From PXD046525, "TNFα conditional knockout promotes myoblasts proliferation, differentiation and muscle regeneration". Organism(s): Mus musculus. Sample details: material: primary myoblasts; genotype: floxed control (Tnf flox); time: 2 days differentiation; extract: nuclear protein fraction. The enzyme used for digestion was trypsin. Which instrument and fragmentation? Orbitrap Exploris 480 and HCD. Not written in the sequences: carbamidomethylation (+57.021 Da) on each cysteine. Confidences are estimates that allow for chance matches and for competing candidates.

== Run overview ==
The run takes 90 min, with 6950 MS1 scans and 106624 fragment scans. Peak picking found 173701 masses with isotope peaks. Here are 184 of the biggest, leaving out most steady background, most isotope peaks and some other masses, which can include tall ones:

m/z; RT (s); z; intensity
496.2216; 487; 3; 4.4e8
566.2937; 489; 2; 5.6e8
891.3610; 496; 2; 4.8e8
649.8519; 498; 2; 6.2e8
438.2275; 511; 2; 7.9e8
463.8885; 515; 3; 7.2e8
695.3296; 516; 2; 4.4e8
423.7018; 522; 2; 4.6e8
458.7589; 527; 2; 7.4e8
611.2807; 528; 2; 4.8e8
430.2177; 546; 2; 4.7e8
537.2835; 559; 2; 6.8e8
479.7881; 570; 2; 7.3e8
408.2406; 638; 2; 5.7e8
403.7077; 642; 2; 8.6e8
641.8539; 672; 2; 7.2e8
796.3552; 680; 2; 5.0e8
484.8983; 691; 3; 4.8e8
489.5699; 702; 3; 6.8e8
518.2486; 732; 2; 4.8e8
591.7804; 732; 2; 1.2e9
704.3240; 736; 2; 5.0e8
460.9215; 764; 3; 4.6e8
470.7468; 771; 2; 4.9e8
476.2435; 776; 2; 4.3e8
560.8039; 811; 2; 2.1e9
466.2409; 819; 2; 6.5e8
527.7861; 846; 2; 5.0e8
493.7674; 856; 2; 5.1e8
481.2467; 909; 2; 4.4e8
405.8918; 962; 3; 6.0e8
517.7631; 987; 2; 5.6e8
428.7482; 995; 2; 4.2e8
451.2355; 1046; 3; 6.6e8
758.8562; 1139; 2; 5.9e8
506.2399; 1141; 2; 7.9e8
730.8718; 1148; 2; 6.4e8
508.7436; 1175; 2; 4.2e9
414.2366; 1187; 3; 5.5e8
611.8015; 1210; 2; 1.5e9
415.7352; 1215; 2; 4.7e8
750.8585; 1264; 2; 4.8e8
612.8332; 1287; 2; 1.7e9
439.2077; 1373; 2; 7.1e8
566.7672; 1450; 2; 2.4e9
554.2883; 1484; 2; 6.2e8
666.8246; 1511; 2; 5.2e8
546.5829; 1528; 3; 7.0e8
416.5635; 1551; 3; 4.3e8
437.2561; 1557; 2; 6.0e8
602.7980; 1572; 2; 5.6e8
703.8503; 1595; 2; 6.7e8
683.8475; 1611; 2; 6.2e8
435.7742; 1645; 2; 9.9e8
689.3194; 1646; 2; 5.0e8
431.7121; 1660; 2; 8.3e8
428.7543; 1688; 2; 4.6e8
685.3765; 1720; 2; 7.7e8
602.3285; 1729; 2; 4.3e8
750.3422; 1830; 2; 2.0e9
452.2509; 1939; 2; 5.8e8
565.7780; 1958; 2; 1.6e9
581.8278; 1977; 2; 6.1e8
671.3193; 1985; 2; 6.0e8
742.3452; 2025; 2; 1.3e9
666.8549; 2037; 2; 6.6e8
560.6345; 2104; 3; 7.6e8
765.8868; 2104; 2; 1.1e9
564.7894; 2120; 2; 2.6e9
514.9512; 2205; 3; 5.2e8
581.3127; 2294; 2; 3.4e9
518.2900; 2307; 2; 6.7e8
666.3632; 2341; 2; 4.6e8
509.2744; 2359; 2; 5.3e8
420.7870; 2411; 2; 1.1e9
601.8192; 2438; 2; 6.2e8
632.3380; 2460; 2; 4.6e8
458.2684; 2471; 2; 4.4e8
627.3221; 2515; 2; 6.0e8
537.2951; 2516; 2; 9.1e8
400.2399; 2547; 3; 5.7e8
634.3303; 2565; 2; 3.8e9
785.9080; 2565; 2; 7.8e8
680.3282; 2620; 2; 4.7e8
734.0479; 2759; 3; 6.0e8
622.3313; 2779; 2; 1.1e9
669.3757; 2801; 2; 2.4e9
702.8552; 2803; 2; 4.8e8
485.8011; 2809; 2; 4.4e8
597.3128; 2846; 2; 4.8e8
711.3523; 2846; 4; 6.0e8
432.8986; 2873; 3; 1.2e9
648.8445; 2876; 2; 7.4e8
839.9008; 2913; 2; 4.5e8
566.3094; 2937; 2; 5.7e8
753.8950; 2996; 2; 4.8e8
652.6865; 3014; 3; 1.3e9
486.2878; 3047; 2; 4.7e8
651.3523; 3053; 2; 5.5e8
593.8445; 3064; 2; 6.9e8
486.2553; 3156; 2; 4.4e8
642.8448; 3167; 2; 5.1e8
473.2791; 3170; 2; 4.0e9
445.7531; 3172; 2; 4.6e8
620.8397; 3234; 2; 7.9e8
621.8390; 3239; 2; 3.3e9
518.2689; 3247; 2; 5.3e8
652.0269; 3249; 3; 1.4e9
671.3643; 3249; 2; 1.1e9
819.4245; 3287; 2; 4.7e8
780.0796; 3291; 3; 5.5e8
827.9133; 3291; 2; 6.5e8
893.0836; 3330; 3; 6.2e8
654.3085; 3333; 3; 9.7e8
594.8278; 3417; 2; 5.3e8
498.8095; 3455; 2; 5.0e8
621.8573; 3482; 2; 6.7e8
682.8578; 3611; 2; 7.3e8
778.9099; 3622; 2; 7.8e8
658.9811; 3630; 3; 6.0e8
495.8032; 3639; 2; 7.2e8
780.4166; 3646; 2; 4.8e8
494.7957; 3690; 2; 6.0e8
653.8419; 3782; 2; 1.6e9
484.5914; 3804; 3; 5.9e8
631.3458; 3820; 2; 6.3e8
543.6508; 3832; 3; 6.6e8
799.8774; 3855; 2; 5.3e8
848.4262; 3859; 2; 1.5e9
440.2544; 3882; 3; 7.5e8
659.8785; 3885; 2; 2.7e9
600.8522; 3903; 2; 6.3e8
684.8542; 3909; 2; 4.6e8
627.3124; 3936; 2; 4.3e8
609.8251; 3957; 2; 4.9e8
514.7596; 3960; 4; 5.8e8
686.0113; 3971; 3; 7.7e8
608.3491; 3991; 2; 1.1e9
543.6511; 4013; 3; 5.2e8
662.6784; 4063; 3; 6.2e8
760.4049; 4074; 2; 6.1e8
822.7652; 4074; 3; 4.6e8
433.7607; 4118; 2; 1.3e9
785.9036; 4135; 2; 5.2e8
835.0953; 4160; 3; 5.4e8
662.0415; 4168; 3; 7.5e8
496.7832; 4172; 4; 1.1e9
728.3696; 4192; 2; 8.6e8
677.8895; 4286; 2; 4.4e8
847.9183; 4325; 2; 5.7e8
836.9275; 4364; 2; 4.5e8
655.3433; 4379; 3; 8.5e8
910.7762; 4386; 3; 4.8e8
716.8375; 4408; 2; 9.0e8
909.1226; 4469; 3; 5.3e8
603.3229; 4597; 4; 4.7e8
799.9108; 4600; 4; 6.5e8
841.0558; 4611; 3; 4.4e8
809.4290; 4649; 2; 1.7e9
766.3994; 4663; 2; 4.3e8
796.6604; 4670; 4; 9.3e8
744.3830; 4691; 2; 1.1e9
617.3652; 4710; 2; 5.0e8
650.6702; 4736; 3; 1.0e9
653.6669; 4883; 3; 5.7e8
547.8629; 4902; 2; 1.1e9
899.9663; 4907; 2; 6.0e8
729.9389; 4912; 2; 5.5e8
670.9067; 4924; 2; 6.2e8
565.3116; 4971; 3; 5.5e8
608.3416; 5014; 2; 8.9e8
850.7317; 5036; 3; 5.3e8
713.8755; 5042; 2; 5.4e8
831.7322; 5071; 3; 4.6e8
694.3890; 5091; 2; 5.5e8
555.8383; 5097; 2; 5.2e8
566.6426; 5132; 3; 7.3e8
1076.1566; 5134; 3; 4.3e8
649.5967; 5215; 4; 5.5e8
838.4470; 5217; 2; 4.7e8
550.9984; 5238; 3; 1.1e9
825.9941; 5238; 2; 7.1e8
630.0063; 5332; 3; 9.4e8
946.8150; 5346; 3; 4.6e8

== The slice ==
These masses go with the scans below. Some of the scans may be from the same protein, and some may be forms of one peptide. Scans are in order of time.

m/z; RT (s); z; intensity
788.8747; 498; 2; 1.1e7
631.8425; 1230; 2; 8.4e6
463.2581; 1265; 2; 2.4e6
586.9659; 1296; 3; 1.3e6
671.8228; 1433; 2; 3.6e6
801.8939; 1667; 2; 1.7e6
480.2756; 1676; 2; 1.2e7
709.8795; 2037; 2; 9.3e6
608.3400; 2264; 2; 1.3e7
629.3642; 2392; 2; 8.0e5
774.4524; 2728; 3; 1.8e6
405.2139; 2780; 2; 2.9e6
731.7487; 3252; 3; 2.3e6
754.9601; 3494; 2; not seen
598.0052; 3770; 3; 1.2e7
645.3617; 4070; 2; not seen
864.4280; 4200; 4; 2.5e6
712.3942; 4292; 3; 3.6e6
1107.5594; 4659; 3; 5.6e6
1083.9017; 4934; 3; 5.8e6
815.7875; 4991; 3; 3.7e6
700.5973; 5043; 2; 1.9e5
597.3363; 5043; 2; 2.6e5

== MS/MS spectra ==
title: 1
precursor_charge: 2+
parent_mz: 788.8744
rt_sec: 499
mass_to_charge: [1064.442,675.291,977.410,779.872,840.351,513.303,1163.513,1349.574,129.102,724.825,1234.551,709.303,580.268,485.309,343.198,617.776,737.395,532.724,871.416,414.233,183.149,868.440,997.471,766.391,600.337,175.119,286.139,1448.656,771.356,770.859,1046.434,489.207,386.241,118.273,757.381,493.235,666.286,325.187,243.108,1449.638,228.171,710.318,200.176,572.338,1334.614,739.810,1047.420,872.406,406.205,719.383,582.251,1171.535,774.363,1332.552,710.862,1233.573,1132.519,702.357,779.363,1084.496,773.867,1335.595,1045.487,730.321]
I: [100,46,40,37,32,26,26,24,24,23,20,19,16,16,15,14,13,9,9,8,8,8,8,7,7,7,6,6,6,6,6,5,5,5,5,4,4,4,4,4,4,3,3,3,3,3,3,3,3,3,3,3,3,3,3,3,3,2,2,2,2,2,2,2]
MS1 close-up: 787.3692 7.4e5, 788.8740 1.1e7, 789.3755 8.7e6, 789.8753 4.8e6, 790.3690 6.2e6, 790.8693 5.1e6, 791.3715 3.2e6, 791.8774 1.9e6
Fragment annotation: {"175.119": "y1 +R", "406.205": "y4 +GSS", "493.235": "y5 +S", "580.268": "y6 +S", "709.303": "y7 +E", "840.351": "y8 +M", "977.410": "y9 +H", "489.207": "y9++", "1064.442": "y10 +S", "532.724": "y10++", "1163.513": "y11 +V", "1234.551": "y12 +A", "617.776": "y12++", "1349.574": "y13 +D", "675.291": "y13++", "1448.656": "y14 +V", "724.825": "y14++", "228.171": "b2 +KV", "343.198": "b3 +D", "414.233": "b4 +A", "513.303": "b5 +V", "600.337": "b6 +S", "737.395": "b7 +H", "868.440": "b8 +M", "997.471": "b9 +E", "1171.535": "b11 +SS", "1046.434": "y10-H2O", "1047.420": "y10-NH3", "1332.552": "y13-NH3", "666.286": "y13-H2O++", "325.187": "b3-H2O", "719.383": "b7-H2O", "200.176": "a2", "386.241": "a4", "485.309": "a5", "572.338": "a6", "779.872": "precursor-H2O++", "286.139": "int. VDA"}
Peptide: KVDAVSHMESSGSSR
Estimated probability: 99%
Source protein: Nascent polypeptide-associated complex subunit alpha, muscle-specific form (Naca, P70670)

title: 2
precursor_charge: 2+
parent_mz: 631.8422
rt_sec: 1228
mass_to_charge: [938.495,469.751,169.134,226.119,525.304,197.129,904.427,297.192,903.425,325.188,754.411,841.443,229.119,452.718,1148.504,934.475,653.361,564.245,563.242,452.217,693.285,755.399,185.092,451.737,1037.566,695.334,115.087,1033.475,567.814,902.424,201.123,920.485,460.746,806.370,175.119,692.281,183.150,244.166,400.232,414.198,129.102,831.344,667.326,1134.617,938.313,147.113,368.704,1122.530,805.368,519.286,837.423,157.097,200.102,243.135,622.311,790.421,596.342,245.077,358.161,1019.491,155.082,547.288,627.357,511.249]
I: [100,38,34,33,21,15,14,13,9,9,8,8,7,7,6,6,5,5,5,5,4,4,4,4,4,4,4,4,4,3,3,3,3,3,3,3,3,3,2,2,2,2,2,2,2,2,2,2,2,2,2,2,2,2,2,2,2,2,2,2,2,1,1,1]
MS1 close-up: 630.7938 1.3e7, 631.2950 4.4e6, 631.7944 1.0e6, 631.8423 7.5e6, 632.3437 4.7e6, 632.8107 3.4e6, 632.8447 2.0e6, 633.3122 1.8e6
Fragment annotation: {"147.113": "y1 +K", "244.166": "y2 +P", "525.304": "y5 +PPS", "596.342": "y6 +A", "653.361": "y7 +G", "754.411": "y8 +T", "841.443": "y9 +S", "938.495": "y10 +P", "469.751": "y10++", "1037.566": "y11 +V", "519.286": "y11++", "1134.617": "y12 +P", "567.814": "y12++", "226.119": "b3 +GAP", "325.188": "b4 +V", "129.102": "y1-H2O", "368.704": "y8-H2O++", "920.485": "y10-H2O", "460.746": "y10-H2O++", "297.192": "a4", "157.097": "int. PS-CO", "169.134": "int. PV-CO", "185.092": "int. PS", "197.129": "int. PV", "414.198": "int. PSTGA", "511.249": "int. PSTGAP"}
Peptide: GAPVPSTGAPPSPK
Estimated probability: 99%
Source protein: Nascent polypeptide-associated complex subunit alpha, muscle-specific form (Naca, P70670)
Another precursor seems to contribute: IDEPLEGSEDR, charge 2, m/z 630.29; its peaks: y1 175.119, b2 229.119, b3 358.161, y5 563.242, y6 692.281, y7 805.368, y8 902.424

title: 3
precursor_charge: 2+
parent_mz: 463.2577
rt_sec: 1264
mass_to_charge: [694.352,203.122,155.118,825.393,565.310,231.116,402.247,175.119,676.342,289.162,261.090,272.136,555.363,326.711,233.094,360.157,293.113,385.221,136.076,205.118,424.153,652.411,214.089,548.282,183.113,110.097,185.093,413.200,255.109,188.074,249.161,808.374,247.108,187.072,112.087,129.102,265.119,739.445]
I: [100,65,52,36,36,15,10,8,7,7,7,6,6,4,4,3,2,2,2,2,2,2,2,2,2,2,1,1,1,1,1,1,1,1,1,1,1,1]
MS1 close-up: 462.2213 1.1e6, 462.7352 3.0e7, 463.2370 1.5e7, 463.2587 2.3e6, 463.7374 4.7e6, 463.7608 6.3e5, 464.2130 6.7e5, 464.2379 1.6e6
Fragment annotation: {"175.119": "y1 +R", "555.363": "y5", "652.411": "y6 +P", "326.711": "y6++", "739.445": "y7 +S", "187.072": "b2 +AD", "112.087": "imm(R-NH3)"}
Peptide: ADSPPAVIR
Estimated probability: 90%
Source protein: Nascent polypeptide-associated complex subunit alpha, muscle-specific form (Naca, P70670)
Another precursor seems to contribute: VMEYINR, charge 2, m/z 462.73; its peaks: b2 231.116, y2 289.162, b3 360.157, y3 402.247, y4 565.310, y5 694.352, y6 825.393

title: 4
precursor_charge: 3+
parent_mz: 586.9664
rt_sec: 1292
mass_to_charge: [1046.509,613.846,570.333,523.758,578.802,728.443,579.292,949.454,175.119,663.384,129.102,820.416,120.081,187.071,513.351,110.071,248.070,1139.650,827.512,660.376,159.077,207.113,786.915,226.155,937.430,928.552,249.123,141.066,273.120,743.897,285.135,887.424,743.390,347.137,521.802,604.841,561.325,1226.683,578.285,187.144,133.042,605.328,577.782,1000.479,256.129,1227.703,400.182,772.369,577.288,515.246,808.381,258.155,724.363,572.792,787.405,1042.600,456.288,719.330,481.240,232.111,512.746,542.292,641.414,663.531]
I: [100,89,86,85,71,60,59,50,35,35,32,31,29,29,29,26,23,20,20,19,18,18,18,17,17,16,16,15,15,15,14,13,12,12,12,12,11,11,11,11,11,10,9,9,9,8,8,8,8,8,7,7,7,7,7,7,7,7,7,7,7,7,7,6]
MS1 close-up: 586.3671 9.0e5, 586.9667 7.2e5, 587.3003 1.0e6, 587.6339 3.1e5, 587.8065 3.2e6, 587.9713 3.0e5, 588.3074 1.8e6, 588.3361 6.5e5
Fragment annotation: {"175.119": "y1 +R", "513.351": "y4 +PLK", "641.414": "y5 +Q", "728.443": "y6 +S", "827.512": "y7 +V", "928.552": "y8 +T", "1042.600": "y9 +N", "521.802": "y9++", "1139.650": "y10 +P", "570.333": "y10++", "1226.683": "y11 +S", "613.846": "y11++", "663.384": "y12++ +V", "743.390": "y13++ +C", "786.915": "y14++ +S", "187.071": "b2 +AD", "561.325": "y10-H2O++", "604.841": "y11-H2O++", "605.328": "y11-NH3++", "159.077": "a2", "347.137": "int. SCV", "400.182": "int. SPNT", "133.042": "imm(C(cam))", "743.897": "y13++ 13C"}
Peptide: ADSCVSPNTVSQPLKR
Estimated probability: 99%
Source protein: Nascent polypeptide-associated complex subunit alpha, muscle-specific form (Naca, P70670)

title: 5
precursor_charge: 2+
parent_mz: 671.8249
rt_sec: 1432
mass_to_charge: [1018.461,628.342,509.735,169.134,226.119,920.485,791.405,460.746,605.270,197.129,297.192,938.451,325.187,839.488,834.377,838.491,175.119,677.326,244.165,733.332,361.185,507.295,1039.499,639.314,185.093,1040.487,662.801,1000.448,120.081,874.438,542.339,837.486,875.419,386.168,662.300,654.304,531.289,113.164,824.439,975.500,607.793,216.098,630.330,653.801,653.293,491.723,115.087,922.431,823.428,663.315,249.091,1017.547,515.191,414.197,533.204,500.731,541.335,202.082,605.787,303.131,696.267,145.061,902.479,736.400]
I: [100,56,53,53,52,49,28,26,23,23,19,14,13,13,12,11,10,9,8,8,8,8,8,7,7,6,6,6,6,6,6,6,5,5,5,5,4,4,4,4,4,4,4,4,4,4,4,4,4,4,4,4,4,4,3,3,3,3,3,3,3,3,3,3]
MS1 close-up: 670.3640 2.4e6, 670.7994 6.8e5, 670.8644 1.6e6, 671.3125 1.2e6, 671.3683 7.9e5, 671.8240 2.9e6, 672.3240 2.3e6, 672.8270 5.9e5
Against scan 2, this peptide measures about 79.97 Da heavier. Recurring here: scan 2's b3, b4 and y2. Shifted by that mass, divided by the ion's charge: that scan's y5 to 605.270, y7 to 733.332, y8 to 834.377, y10 to 1018.461, y10++ to 509.735.
Fragment annotation: {"244.165": "y2 +PK", "605.270": "y5 +PPS(+79.97)", "733.332": "y7 +GA", "834.377": "y8 +T", "1018.461": "y10 +PS", "509.735": "y10++", "607.793": "y12++ +PV", "226.119": "b3 +GAP", "325.187": "b4 +V", "507.295": "y5-H3PO4", "736.400": "y8-H3PO4", "823.428": "y9-H3PO4", "920.485": "y10-H3PO4", "1000.448": "y10-H2O", "460.746": "y10-H3PO4++", "500.731": "y10-H2O++", "297.192": "a4", "663.315": "precursor-NH3++", "169.134": "int. PV-CO", "185.093": "int. PS", "197.129": "int. PV", "414.197": "int. PSTGA"}
Peptide: GAPVPSTGAPPS(+79.97)PK
Estimated probability: 90%
Source protein: Nascent polypeptide-associated complex subunit alpha, muscle-specific form (Naca, P70670)

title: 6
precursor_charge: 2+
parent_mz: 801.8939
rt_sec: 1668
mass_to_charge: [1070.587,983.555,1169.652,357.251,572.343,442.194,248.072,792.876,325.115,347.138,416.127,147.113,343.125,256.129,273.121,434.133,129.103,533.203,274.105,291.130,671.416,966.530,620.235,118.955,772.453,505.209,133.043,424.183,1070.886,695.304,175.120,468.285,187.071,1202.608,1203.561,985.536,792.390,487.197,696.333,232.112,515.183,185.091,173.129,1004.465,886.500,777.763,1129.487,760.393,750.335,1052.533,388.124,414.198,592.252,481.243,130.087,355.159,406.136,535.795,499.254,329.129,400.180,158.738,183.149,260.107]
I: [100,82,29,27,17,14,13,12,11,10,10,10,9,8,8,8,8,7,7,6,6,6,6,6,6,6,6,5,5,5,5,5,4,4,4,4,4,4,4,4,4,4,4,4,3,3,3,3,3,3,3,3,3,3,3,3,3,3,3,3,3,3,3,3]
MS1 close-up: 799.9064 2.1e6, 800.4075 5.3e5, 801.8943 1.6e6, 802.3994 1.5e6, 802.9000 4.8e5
Against scan 4, this peptide measures about 156.10 Da lighter. Recurring here: scan 4's b2. Shifted by that mass: scan 4's y4 to 357.251 (y3 here), y6 to 572.343 (y5 here), y7 to 671.416 (y6 here), y8 to 772.453 (y7 here), y9 to 886.500 (y8 here).
Fragment annotation: {"147.113": "y1 +K", "357.251": "y3 +PL", "572.343": "y5 +SQ", "671.416": "y6 +V", "772.453": "y7 +T", "886.500": "y8 +N", "983.555": "y9 +P", "1070.587": "y10 +S", "535.795": "y10++", "1169.652": "y11 +V", "187.071": "b2 +AD", "274.105": "b3 +S", "434.133": "b4 +C", "533.203": "b5 +V", "620.235": "b6 +S", "129.103": "y1-H2O", "130.087": "y1-NH3", "468.285": "y4-NH3", "966.530": "y9-NH3", "416.127": "b4-H2O", "505.209": "a5", "185.091": "int. SP", "232.112": "int. CV-CO", "248.072": "int. SC", "260.107": "int. CV", "329.129": "int. SCV-H2O", "347.138": "int. SCV", "400.180": "int. SPNT", "499.254": "int. PNTVS", "133.043": "imm(C(cam))"}
Peptide: ADSCVSPNTVSQPLK
Estimated probability: 99%
Source protein: Nascent polypeptide-associated complex subunit alpha, muscle-specific form (Naca, P70670)

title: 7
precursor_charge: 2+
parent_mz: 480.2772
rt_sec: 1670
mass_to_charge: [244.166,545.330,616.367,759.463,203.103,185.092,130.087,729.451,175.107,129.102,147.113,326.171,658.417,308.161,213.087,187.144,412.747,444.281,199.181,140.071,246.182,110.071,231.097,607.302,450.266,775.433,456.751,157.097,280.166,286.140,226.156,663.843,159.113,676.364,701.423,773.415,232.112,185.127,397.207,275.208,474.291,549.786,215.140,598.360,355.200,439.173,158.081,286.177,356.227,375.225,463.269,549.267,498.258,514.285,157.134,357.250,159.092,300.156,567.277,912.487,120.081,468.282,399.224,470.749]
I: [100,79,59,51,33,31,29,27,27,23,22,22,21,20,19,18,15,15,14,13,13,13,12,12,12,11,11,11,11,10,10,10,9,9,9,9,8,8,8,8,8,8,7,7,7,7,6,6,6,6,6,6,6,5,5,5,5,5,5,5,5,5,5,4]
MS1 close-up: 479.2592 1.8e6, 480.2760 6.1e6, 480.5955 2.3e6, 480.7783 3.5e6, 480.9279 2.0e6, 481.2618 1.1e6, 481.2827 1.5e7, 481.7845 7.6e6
Fragment annotation: {"147.113": "y1 +K", "244.166": "y2 +P", "357.250": "y3 +I", "444.281": "y4 +S", "545.330": "y5 +T", "616.367": "y6 +A", "729.451": "y7 +L", "231.097": "b2 +ET", "129.102": "y1-H2O", "130.087": "y1-NH3", "226.156": "y2-H2O", "598.360": "y6-H2O", "356.227": "y7-H2O++", "213.087": "b2-H2O", "326.171": "b3-H2O", "397.207": "b4-H2O", "498.258": "b5-H2O", "203.103": "a2", "157.134": "int. LA-CO", "185.127": "int. LA", "187.144": "int. TL-CO", "215.140": "int. TL", "286.177": "int. TLA", "399.224": "int. TSIP"}
Peptide: ETLATSIPK
Estimated probability: 99%
Source protein: Nascent polypeptide-associated complex subunit alpha, muscle-specific form (Naca, P70670)

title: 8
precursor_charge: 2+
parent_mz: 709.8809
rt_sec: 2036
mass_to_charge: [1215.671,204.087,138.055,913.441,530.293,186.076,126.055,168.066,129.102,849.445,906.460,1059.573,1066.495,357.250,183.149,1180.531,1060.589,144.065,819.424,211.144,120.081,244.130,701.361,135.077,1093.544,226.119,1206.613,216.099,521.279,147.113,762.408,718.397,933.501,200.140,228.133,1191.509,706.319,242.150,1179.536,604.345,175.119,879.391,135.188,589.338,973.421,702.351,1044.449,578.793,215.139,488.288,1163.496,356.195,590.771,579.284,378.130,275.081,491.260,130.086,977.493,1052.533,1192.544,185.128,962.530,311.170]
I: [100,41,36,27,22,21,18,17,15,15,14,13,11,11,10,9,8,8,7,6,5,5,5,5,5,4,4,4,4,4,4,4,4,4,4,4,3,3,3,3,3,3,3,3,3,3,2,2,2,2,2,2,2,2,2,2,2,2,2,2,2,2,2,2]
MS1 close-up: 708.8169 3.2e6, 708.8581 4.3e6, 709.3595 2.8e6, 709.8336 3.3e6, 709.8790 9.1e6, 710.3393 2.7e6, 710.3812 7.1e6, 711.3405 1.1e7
Fragment annotation: {"175.119": "y1 +R", "491.260": "y4 +TQS", "604.345": "y5 +L", "762.408": "y7 +SA", "849.445": "y8 +S", "962.530": "y9 +I", "1059.573": "y10 +P", "530.293": "y10++", "521.279": "y10-H2O++", "129.102": "a2", "138.055": "oxonium HexNAc fragment", "144.065": "oxonium HexNAc fragment", "168.066": "oxonium HexNAc-2H2O", "186.076": "oxonium HexNAc-H2O", "204.087": "oxonium HexNAc", "1215.671": "Y0", "183.149": "int. PI-CO", "185.128": "int. AL", "211.144": "int. PI", "215.139": "int. LT", "216.099": "int. QS"}
Peptide: GVPISSALTQSR, carrying O-linked sugar of composition HexNAc1 (+203.079 Da) at an undetermined site
Estimated probability: 90%
Source protein: Nascent polypeptide-associated complex subunit alpha, muscle-specific form (Naca, P70670)

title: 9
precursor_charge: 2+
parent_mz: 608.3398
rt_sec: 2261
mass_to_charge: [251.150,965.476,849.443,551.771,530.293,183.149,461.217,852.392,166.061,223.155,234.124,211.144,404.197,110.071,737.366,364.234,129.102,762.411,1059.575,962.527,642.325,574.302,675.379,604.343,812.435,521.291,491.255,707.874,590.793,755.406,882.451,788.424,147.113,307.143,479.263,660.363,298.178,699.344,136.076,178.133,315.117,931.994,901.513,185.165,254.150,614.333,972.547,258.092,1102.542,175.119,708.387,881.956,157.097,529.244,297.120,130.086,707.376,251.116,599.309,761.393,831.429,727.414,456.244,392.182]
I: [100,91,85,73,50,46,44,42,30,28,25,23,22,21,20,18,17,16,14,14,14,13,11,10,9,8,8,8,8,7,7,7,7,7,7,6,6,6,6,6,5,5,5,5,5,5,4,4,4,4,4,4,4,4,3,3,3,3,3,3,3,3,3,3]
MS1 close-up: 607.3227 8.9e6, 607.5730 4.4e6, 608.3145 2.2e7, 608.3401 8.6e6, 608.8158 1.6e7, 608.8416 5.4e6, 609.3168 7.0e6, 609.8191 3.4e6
Fragment annotation: {"175.119": "y1 +R", "491.255": "y4 +TQS", "604.343": "y5 +L", "675.379": "y6 +A", "762.411": "y7 +S", "849.443": "y8 +S", "962.527": "y9 +I", "1059.575": "y10 +P", "530.293": "y10++", "157.097": "b2 +GV", "254.150": "b3 +P", "831.429": "y8-H2O", "521.291": "y10-H2O++", "129.102": "a2", "298.178": "int. PIS", "456.244": "int. PISSA"}
Peptide: GVPISSALTQSR
Estimated probability: 99%
Source protein: Nascent polypeptide-associated complex subunit alpha, muscle-specific form (Naca, P70670)

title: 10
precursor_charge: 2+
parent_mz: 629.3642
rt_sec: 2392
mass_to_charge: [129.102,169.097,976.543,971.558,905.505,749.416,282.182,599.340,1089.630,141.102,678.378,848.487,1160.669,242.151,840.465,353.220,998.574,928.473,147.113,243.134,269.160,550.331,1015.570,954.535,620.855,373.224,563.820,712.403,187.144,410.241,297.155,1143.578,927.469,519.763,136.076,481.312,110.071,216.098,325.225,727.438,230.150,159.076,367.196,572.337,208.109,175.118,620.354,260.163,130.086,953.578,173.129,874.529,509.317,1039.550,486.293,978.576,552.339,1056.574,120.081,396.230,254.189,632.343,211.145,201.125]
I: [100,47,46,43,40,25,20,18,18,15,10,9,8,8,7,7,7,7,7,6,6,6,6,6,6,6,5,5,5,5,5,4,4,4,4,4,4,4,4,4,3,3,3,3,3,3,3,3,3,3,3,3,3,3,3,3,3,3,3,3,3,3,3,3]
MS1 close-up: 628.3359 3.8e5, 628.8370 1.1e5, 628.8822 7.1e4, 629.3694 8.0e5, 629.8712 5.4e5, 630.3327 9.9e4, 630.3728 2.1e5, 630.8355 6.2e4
Fragment annotation: {"175.118": "y1 +R", "678.378": "y6", "749.416": "y7 +A", "848.487": "y8 +V", "905.505": "y9 +G", "976.543": "y10 +A", "1089.630": "y11 +I", "1160.669": "y12 +A", "169.097": "b2 +PA", "282.182": "b3 +I", "353.220": "b4 +A", "410.241": "b5 +G", "141.102": "a2", "254.189": "a3", "325.225": "a4", "620.354": "precursor-H2O++", "620.855": "precursor-NH3++", "173.129": "int. SL-CO", "201.125": "int. SL", "242.151": "int. IAG"}
Peptide: PAIAGVATTTSLR
Estimated probability: 99%
Source protein: Nascent polypeptide-associated complex subunit alpha, muscle-specific form (Naca, P70670)

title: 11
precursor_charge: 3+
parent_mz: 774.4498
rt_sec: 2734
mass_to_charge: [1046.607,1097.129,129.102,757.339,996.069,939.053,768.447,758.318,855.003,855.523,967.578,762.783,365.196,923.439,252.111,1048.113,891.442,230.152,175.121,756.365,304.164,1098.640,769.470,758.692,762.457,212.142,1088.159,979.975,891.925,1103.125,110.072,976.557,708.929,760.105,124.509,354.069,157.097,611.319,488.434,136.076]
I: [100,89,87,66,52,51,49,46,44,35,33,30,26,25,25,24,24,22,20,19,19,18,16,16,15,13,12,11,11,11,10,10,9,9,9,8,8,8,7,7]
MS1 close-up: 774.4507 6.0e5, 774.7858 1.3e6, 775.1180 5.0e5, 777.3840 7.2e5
Fragment annotation: {"175.121": "y1 +R", "976.557": "y10", "855.003": "y17++", "939.053": "y19++ +PA", "967.578": "y20++ +G", "996.069": "y21++ +G", "1046.607": "y22++ +T", "1097.129": "y23++ +T", "230.152": "b2 +KT", "708.929": "b15++", "212.142": "b2-H2O", "157.097": "b3-H2O++", "768.447": "precursor-H2O+++"}
Peptide: KTTGGPAPVVRPAIAGVATTTSLR
Estimated probability: 90%
Source protein: Nascent polypeptide-associated complex subunit alpha, muscle-specific form (Naca, P70670)

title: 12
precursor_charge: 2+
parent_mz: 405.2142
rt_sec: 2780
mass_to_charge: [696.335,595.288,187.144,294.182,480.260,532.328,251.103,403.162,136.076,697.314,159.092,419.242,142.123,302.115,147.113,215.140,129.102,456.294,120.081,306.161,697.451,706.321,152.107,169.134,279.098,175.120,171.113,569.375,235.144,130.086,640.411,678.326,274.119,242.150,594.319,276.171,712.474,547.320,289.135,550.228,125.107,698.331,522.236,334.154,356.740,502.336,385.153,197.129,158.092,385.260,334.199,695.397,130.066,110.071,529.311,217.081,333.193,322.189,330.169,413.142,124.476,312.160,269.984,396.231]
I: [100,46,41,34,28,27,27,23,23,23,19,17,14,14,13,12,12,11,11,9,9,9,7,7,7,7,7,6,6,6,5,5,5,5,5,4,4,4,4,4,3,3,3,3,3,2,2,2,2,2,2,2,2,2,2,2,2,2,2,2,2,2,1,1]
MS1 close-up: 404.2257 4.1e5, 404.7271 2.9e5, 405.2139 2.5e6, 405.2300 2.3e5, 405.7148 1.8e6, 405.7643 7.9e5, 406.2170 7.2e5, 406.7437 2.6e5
Fragment annotation: none
Peptide: unidentified

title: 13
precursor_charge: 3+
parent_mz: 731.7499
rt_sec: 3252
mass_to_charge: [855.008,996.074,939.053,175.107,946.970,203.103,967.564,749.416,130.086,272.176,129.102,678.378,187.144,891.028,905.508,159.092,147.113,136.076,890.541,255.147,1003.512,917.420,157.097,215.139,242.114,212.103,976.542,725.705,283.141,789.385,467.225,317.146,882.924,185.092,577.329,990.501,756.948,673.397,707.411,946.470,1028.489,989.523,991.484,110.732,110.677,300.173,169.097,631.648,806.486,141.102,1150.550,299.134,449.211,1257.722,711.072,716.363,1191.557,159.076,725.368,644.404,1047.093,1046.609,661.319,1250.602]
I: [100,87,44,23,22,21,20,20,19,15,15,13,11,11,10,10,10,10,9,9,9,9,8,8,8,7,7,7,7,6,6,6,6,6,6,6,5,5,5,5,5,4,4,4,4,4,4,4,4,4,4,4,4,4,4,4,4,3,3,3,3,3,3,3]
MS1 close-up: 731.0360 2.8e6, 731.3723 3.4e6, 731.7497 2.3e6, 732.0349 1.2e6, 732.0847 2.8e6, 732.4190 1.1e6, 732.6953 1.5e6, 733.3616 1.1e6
Against scan 11, this peptide measures about 128.10 Da lighter. Shared peaks include that scan's y10, y17++, y19++, y20++ and y21++.
Fragment annotation: {"577.329": "y5", "678.378": "y6 +T", "749.416": "y7 +A", "905.508": "y9 +GV", "976.542": "y10 +A", "1257.722": "y13 +PAI", "707.411": "y14++ +R", "756.948": "y15++ +V", "806.486": "y16++ +V", "855.008": "y17++ +P", "939.053": "y19++ +PA", "967.564": "y20++ +G", "996.074": "y21++ +G", "203.103": "b2 +TT", "317.146": "b4 +GG", "185.092": "b2-H2O", "242.114": "b3-H2O", "299.134": "b4-H2O", "467.225": "b6-H2O", "175.107": "a2", "129.102": "int. GV-CO", "141.102": "int. PA-CO", "157.097": "int. GV", "159.076": "int. TG", "169.097": "int. PA", "212.103": "int. GGP", "283.141": "int. GGPA"}
Peptide: TTGGPAPVVRPAIAGVATTTSLR
Estimated probability: 99%
Source protein: Nascent polypeptide-associated complex subunit alpha, muscle-specific form (Naca, P70670)

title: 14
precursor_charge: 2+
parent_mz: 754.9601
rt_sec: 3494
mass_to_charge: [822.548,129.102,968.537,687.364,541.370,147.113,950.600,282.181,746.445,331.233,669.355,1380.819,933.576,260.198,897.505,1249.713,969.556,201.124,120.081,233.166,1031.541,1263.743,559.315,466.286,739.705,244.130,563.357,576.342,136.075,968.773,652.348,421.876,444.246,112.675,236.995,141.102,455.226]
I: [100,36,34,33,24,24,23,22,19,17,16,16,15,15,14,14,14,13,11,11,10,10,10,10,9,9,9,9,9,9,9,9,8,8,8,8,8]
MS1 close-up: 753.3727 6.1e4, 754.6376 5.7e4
Fragment annotation: {"147.113": "y1 +K", "260.198": "y2 +L", "331.233": "y3 +A", "541.370": "y5 +PI", "822.548": "y8 +PLA", "950.600": "y9 +Q", "1380.819": "y13", "244.130": "b2 +KD", "559.315": "b5 +TTL", "687.364": "b6 +Q", "897.505": "b8 +PL", "968.537": "b9 +A", "1249.713": "b12 +PIA", "129.102": "y1-H2O", "933.576": "y9-NH3", "669.355": "b6-H2O", "746.445": "precursor-NH3++", "282.181": "int. PLA", "444.246": "int. TTLQ", "563.357": "int. PLAPIA"}
Peptide: KDTTLQPLAPIALK
Estimated probability: 99%
Source protein: Nascent polypeptide-associated complex subunit alpha, muscle-specific form (Naca, P70670)

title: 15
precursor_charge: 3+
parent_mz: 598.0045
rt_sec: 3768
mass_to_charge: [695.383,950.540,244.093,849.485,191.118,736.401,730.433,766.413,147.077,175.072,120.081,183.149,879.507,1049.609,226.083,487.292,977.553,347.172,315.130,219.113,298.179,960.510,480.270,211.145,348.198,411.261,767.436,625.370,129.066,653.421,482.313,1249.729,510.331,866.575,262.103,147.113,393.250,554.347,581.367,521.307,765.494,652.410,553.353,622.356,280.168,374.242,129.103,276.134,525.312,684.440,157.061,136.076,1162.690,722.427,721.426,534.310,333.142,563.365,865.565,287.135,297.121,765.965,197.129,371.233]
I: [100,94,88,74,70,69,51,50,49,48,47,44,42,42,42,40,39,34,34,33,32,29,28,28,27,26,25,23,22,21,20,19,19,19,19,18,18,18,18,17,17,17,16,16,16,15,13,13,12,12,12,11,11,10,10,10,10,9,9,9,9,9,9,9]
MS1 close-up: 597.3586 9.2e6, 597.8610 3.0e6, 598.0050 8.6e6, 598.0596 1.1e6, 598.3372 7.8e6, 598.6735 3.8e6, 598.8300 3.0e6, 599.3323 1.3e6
Fragment annotation: {"147.113": "y1 +K", "374.242": "y3 +VQ", "695.383": "y6 +PHS", "348.198": "y6++", "766.413": "y7 +A", "879.507": "y8 +L", "950.540": "y9 +A", "1049.609": "y10 +V", "525.312": "y10++", "1162.690": "y11 +L", "1249.729": "y12 +S", "625.370": "y12++", "730.433": "y14++ +PL", "765.965": "y15++ +A", "175.072": "b2 +SS", "262.103": "b3 +S", "333.142": "b4 +A", "129.103": "y1-H2O", "721.426": "y14-H2O++", "157.061": "b2-H2O", "244.093": "b3-H2O", "315.130": "b4-H2O", "147.077": "a2", "183.149": "int. PL-CO", "211.145": "int. PL", "280.168": "int. PLS-H2O", "298.179": "int. PLS", "371.233": "int. SLVA", "411.261": "int. PLSL", "510.331": "int. PLSLV", "581.367": "int. PLSLVA"}
Peptide: SSSAPLSLVALAPHSVQK
Estimated probability: 99%
Source protein: Nascent polypeptide-associated complex subunit alpha, muscle-specific form (Naca, P70670)

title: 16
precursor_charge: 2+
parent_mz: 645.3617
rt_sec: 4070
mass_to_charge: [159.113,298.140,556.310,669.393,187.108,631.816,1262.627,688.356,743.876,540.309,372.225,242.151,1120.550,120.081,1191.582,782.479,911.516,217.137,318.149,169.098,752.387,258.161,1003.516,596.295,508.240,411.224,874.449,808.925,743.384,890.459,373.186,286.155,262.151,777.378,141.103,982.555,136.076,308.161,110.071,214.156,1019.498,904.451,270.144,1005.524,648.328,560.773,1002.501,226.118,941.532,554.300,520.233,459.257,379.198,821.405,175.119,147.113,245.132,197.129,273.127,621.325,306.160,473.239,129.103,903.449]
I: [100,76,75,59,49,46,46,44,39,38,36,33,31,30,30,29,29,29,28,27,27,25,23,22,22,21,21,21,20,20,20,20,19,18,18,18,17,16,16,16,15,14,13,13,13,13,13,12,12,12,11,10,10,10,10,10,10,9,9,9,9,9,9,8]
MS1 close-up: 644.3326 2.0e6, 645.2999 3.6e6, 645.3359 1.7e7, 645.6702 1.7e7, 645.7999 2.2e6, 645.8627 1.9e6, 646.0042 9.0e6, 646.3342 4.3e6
Fragment annotation: {"147.113": "y1 +K", "372.225": "y3 +PQ", "459.257": "y4 +S", "556.310": "y5 +P", "669.393": "y6 +L", "782.479": "y7 +I", "911.516": "y8 +E", "982.555": "y9 +A", "540.309": "y10++ +P", "308.161": "b3 +(-17.03)-QVP", "379.198": "b4 +A", "508.240": "b5 +E", "621.325": "b6 +I", "129.103": "y1-H2O", "298.140": "int. PAE", "411.224": "int. PAEI"}
Peptide: (-17.03)-QVPAEILPSPQK
Estimated probability: 99%
Source protein: Nascent polypeptide-associated complex subunit alpha, muscle-specific form (Naca, P70670)
Another precursor seems to contribute: SVMLQIAATELEKEESR, charge 3, m/z 645.34; its peaks: y1 175.119, b2 187.108, y2 262.151, b3 318.149, y4 520.233, y5 648.328, y6 777.378, y7 890.459, y8 1019.498, y9 1120.550, y10 1191.582, y11 1262.627

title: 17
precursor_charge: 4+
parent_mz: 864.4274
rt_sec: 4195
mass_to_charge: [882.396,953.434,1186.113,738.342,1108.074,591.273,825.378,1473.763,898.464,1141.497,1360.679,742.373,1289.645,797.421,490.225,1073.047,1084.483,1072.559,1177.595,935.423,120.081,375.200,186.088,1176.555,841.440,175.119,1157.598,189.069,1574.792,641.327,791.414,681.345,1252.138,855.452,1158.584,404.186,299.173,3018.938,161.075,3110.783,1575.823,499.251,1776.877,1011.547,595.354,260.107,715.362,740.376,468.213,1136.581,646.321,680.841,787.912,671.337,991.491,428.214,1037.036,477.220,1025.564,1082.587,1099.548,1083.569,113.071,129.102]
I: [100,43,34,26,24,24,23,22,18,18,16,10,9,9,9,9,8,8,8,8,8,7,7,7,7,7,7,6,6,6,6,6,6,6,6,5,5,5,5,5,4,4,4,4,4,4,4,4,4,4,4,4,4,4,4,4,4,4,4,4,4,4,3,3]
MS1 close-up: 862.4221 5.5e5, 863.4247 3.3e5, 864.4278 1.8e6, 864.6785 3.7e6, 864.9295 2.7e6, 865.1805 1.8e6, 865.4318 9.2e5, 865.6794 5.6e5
Fragment annotation: {"175.119": "y1 +R", "375.200": "y3 +AE", "490.225": "y4 +D", "591.273": "y5 +T", "738.342": "y6 +F", "825.378": "y7 +S", "882.396": "y8 +G", "953.434": "y9 +A", "477.220": "y9++", "1084.483": "y10 +M", "1141.497": "y11 +G", "186.088": "b2 +AN", "299.173": "b3 +L", "428.214": "b4 +E", "499.251": "b5 +A", "646.321": "b6 +F", "1176.555": "b11", "1289.645": "b12 +I", "1360.679": "b13 +A", "680.841": "b13++", "1473.763": "b14 +I", "1574.792": "b15 +T", "787.912": "b15++", "1776.877": "b17 +SD", "1037.036": "b20++ +KPA", "1072.559": "b21++ +A", "715.362": "b21+++", "1108.074": "b22++ +A", "1157.598": "b23++ +V", "1186.113": "b24++ +G", "404.186": "y7-H2O++", "935.423": "y9-H2O", "468.213": "y9-H2O++", "1099.548": "b22-NH3++", "1177.595": "b24-NH3++", "161.075": "int. GM-CO", "189.069": "int. GM", "260.107": "int. GMA", "120.081": "imm(F)", "681.345": "b13++ 13C"}
Peptide: ANLEAFTADKDIAITSDKPAAAVGMAGSFTDAER
Estimated probability: 99%
Source protein: Kinesin-1 heavy chain (Kif5b, Q61768)

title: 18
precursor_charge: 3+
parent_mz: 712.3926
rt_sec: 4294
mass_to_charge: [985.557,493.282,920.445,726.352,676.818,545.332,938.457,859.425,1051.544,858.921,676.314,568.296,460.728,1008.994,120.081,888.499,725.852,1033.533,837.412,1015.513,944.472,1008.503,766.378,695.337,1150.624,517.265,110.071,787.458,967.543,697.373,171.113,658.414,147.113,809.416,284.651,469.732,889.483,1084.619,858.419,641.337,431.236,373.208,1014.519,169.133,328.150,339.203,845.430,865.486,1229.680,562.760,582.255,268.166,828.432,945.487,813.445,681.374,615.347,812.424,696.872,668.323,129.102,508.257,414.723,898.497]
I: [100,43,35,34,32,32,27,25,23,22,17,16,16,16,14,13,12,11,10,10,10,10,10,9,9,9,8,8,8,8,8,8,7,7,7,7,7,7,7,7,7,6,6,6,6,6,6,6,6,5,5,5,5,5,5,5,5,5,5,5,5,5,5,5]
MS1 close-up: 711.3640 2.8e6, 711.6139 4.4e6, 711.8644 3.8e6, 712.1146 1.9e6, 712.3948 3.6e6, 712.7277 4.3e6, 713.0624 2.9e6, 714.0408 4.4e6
Fragment annotation: {"147.113": "y1 +K", "545.332": "y5", "658.414": "y6 +I", "787.458": "y7 +E", "888.499": "y8 +T", "985.557": "y9 +P", "493.282": "y9++", "1084.619": "y10 +V", "268.166": "b3 +APV", "339.203": "b4 +A", "766.378": "b8", "837.412": "b9 +A", "938.457": "b10 +T", "1051.544": "b11 +I", "129.102": "y1-H2O", "967.543": "y9-H2O", "920.445": "b10-H2O", "1033.533": "b11-H2O", "809.416": "a9", "171.113": "int. VA", "328.150": "int. PTE"}
Peptide: APVAPSNEATIVPTEIPTSLK
Estimated probability: 99%
Source protein: Nascent polypeptide-associated complex subunit alpha, muscle-specific form (Naca, P70670)

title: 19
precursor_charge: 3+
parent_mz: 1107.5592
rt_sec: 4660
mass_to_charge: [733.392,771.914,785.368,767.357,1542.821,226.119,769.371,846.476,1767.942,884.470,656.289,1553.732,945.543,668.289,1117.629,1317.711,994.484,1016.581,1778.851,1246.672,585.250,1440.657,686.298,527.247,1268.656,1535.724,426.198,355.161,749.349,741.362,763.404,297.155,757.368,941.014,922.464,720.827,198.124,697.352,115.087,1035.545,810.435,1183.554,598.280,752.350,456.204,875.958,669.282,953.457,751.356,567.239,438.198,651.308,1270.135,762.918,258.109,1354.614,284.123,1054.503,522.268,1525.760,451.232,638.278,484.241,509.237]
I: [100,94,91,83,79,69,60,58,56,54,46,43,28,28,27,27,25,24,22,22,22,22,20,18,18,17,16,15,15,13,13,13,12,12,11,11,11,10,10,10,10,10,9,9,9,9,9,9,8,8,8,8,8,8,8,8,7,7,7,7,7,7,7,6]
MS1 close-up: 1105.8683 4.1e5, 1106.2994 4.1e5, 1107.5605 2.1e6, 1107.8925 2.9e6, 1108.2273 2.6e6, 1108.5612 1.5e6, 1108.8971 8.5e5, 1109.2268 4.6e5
Fragment annotation: {"733.392": "y7", "846.476": "y8 +L", "945.543": "y9 +V", "1016.581": "y10 +A", "1117.629": "y11 +T", "1246.672": "y12 +E", "1317.711": "y13 +A", "1542.821": "y15 +PQ", "771.914": "y15++", "1767.942": "y17 +PQ", "884.470": "y17++", "941.014": "y18++ +L", "1268.656": "y24++", "284.123": "b3 +PGE", "355.161": "b4 +A", "585.250": "b6 +TE", "686.298": "b7 +T", "785.368": "b8 +V", "953.457": "b10 +PA", "1054.503": "b11 +T", "1183.554": "b12 +E", "1440.657": "b14 +QE", "1553.732": "b15 +L", "1778.851": "b17 +PQ", "763.404": "y15-NH3++", "875.958": "y17-NH3++", "438.198": "b5-H2O", "567.239": "b6-H2O", "668.289": "b7-H2O", "767.357": "b8-H2O", "1535.724": "b15-H2O", "757.368": "a8", "198.124": "int. PQ-CO", "226.119": "int. PQ", "258.109": "int. EQ", "297.155": "int. PQA", "426.198": "int. PQAE", "451.232": "int. PQPQ", "522.268": "int. PQPQA", "527.247": "int. PATEQ", "598.280": "int. PQAETA", "651.308": "int. PQPQAE", "656.289": "int. PATEQE"}
Peptide: PGEATETVPATEQELPQPQAETAVLPMSSALK
Estimated probability: 99%
Source protein: Nascent polypeptide-associated complex subunit alpha, muscle-specific form (Naca, P70670)

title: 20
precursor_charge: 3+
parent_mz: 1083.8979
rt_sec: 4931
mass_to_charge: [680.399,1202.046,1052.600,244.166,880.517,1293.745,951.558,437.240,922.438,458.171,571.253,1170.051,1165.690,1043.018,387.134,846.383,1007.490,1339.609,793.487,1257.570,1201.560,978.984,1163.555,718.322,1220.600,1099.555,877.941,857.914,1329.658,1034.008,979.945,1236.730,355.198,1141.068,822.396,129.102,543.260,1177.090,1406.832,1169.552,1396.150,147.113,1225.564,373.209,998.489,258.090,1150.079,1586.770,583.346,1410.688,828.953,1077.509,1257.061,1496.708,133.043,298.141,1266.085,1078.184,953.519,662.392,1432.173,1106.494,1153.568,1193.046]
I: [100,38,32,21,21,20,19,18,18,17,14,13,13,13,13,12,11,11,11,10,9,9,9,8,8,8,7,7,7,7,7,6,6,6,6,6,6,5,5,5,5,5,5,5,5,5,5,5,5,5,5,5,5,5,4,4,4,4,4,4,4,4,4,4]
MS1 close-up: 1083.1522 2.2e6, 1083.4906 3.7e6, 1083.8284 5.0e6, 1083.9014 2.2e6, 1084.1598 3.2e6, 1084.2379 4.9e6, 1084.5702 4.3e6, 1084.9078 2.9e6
Fragment annotation: {"147.113": "y1 +K", "244.166": "y2 +P", "373.209": "y3 +E", "583.346": "y5 +PL", "680.399": "y6 +P", "793.487": "y7 +I", "880.517": "y8 +S", "951.558": "y9 +A", "1052.600": "y10 +T", "1165.690": "y11 +L", "1236.730": "y12 +A", "1293.745": "y13 +G", "1406.832": "y14 +L", "1163.555": "b11", "1586.770": "b16", "822.396": "b17++ +G", "857.914": "b18++ +A", "922.438": "b19++ +E", "978.984": "b20++ +L", "1007.490": "b21++ +G", "1043.018": "b22++ +A", "1099.555": "b23++ +L", "1150.079": "b24++ +T", "129.102": "y1-H2O", "355.198": "y3-H2O", "662.392": "y6-H2O", "998.489": "b21-H2O++", "1034.008": "b22-H2O++", "1141.068": "b24-H2O++", "258.090": "int. CP", "437.240": "int. PPLE", "133.043": "imm(C(cam))"}
Peptide: SSVCPPHPLTSPPSAAGAELGALTASIPPLEPK
Estimated probability: 99%
Source protein: Nascent polypeptide-associated complex subunit alpha, muscle-specific form (Naca, P70670)

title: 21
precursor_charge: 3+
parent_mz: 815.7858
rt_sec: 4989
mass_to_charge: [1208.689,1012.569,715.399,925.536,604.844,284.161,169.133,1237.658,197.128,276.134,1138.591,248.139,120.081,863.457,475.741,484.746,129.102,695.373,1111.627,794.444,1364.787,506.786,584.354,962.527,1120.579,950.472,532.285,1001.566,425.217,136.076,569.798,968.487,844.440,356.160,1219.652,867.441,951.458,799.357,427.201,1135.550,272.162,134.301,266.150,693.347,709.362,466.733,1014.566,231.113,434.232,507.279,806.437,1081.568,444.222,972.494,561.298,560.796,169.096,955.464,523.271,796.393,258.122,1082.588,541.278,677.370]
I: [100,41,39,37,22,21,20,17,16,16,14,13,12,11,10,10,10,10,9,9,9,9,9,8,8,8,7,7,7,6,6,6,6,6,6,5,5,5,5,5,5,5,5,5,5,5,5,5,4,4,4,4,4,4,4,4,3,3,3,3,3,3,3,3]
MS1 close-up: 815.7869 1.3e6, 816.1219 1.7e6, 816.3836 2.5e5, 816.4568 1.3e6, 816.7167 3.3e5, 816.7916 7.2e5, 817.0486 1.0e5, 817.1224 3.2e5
Fragment annotation: {"715.399": "y7", "925.536": "y9 +PL", "1012.569": "y10 +S", "506.786": "y10++", "1111.627": "y11 +V", "1208.689": "y12 +P", "604.844": "y12++", "1364.787": "y14 +GV", "1001.566": "y21++", "276.134": "b2 +QF", "444.222": "b4 +PA", "541.278": "b5 +P", "709.362": "b7 +PA", "796.393": "b8 +S", "867.441": "b9 +A", "968.487": "b10 +T", "1081.568": "b11 +L", "1138.591": "b12 +G", "1237.658": "b13 +V", "129.102": "y1-H2O", "258.122": "b2-H2O", "356.160": "b3-NH3", "427.201": "b4-NH3", "523.271": "b5-H2O", "950.472": "b10-H2O", "951.458": "b10-NH3", "1120.579": "b12-H2O", "1219.652": "b13-H2O", "248.139": "a2", "169.096": "int. PA", "169.133": "int. VP-CO", "197.128": "int. VP", "266.150": "int. PAP", "272.162": "int. TLG", "284.161": "int. PVS", "120.081": "imm(F)"}
Peptide: QFPAPPASATLGVPVSPLPATEGLK
Estimated probability: 99%
Source protein: Nascent polypeptide-associated complex subunit alpha, muscle-specific form (Naca, P70670)
Another precursor seems to contribute: LKPNPSLLFSDVYQEMPAQLR, charge 3, m/z 816.10; its peaks: y5 584.354, y7 844.440, y8 972.494, y9 1135.550

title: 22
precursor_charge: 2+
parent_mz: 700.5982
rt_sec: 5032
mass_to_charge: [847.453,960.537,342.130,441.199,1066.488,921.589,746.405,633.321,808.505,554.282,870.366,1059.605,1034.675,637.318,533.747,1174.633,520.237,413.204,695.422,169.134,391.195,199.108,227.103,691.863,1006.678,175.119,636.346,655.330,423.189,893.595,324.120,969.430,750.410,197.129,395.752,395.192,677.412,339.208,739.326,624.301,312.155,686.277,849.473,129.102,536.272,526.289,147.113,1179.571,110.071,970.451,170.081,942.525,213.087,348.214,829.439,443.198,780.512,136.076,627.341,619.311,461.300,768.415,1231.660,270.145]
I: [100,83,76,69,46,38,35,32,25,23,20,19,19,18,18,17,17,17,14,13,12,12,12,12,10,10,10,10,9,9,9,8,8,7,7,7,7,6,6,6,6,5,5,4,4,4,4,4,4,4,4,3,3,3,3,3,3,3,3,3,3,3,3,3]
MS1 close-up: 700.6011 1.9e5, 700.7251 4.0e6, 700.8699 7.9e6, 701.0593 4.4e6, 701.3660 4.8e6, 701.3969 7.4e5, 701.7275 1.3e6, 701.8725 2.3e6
Fragment annotation: none
Peptide: unassigned

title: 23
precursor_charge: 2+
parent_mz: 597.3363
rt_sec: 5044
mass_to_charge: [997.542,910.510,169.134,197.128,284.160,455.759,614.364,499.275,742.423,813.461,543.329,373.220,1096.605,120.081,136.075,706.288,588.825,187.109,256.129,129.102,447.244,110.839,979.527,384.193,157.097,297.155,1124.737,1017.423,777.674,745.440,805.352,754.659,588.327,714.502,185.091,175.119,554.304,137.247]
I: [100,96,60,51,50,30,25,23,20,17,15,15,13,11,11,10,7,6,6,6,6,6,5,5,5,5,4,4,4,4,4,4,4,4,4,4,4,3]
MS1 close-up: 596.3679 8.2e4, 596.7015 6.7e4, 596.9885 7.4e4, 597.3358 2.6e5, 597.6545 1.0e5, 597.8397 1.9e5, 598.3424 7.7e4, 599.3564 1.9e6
Fragment annotation: {"175.119": "y1 +R", "373.220": "y3 +PT", "543.329": "y5 +GL", "614.364": "y6 +A", "742.423": "y7 +Q", "813.461": "y8 +A", "910.510": "y9 +P", "455.759": "y9++", "997.542": "y10 +S", "499.275": "y10++", "1096.605": "y11 +V", "197.128": "b2 +PV", "284.160": "b3 +S", "447.244": "y9-NH3++", "979.527": "y10-H2O", "169.134": "a2", "588.327": "precursor-H2O++", "588.825": "precursor-NH3++", "157.097": "int. SP-CO", "185.091": "int. SP", "187.109": "int. VS", "256.129": "int. SPA", "297.155": "int. PAQ"}
Peptide: PVSPAQAGLPTR
Estimated probability: 99%
Source protein: Nascent polypeptide-associated complex subunit alpha, muscle-specific form (Naca, P70670)

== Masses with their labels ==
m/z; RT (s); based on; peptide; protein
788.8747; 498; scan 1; KVDAVSHMESSGSSR; Naca
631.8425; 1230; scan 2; GAPVPSTGAPPSPK; Naca
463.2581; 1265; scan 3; ADSPPAVIR; Naca
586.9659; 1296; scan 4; ADSCVSPNTVSQPLKR; Naca
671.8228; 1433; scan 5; GAPVPSTGAPPS(+79.97)PK; Naca
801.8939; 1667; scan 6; ADSCVSPNTVSQPLK; Naca
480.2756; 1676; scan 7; ETLATSIPK; Naca
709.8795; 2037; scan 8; GVPISSALTQSR with O-linked sugar of composition HexNAc1 (+203.079 Da); the site is not settled; Naca
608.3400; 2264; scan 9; GVPISSALTQSR; Naca
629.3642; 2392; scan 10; PAIAGVATTTSLR; Naca
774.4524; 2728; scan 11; KTTGGPAPVVRPAIAGVATTTSLR; Naca
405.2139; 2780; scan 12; no label; -
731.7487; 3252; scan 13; TTGGPAPVVRPAIAGVATTTSLR; Naca
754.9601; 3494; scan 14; KDTTLQPLAPIALK; Naca
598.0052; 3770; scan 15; SSSAPLSLVALAPHSVQK; Naca
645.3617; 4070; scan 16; (-17.03)-QVPAEILPSPQK; Naca
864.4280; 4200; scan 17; ANLEAFTADKDIAITSDKPAAAVGMAGSFTDAER; Kif5b
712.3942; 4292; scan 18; APVAPSNEATIVPTEIPTSLK; Naca
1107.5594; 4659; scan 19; PGEATETVPATEQELPQPQAETAVLPMSSALK; Naca
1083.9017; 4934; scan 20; SSVCPPHPLTSPPSAAGAELGALTASIPPLEPK; Naca
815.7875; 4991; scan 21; QFPAPPASATLGVPVSPLPATEGLK; Naca
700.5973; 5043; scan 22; no label; -
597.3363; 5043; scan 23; PVSPAQAGLPTR; Naca

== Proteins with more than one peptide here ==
- Scans 1, 2, 3, 4, 5, 6, 7, 8, 9, 10, 11, 13, 14, 15, 16, 18, 19, 20, 21 and 23: 18 peptides of Nascent polypeptide-associated complex subunit alpha, muscle-specific form (Naca, P70670). These scans cover residues 2-33, 128-178, 236-247, 455-479, 492-517, 539-587, 665-679, 754-767, 782-793, 855-875 and 885-893 of its 2187 residues.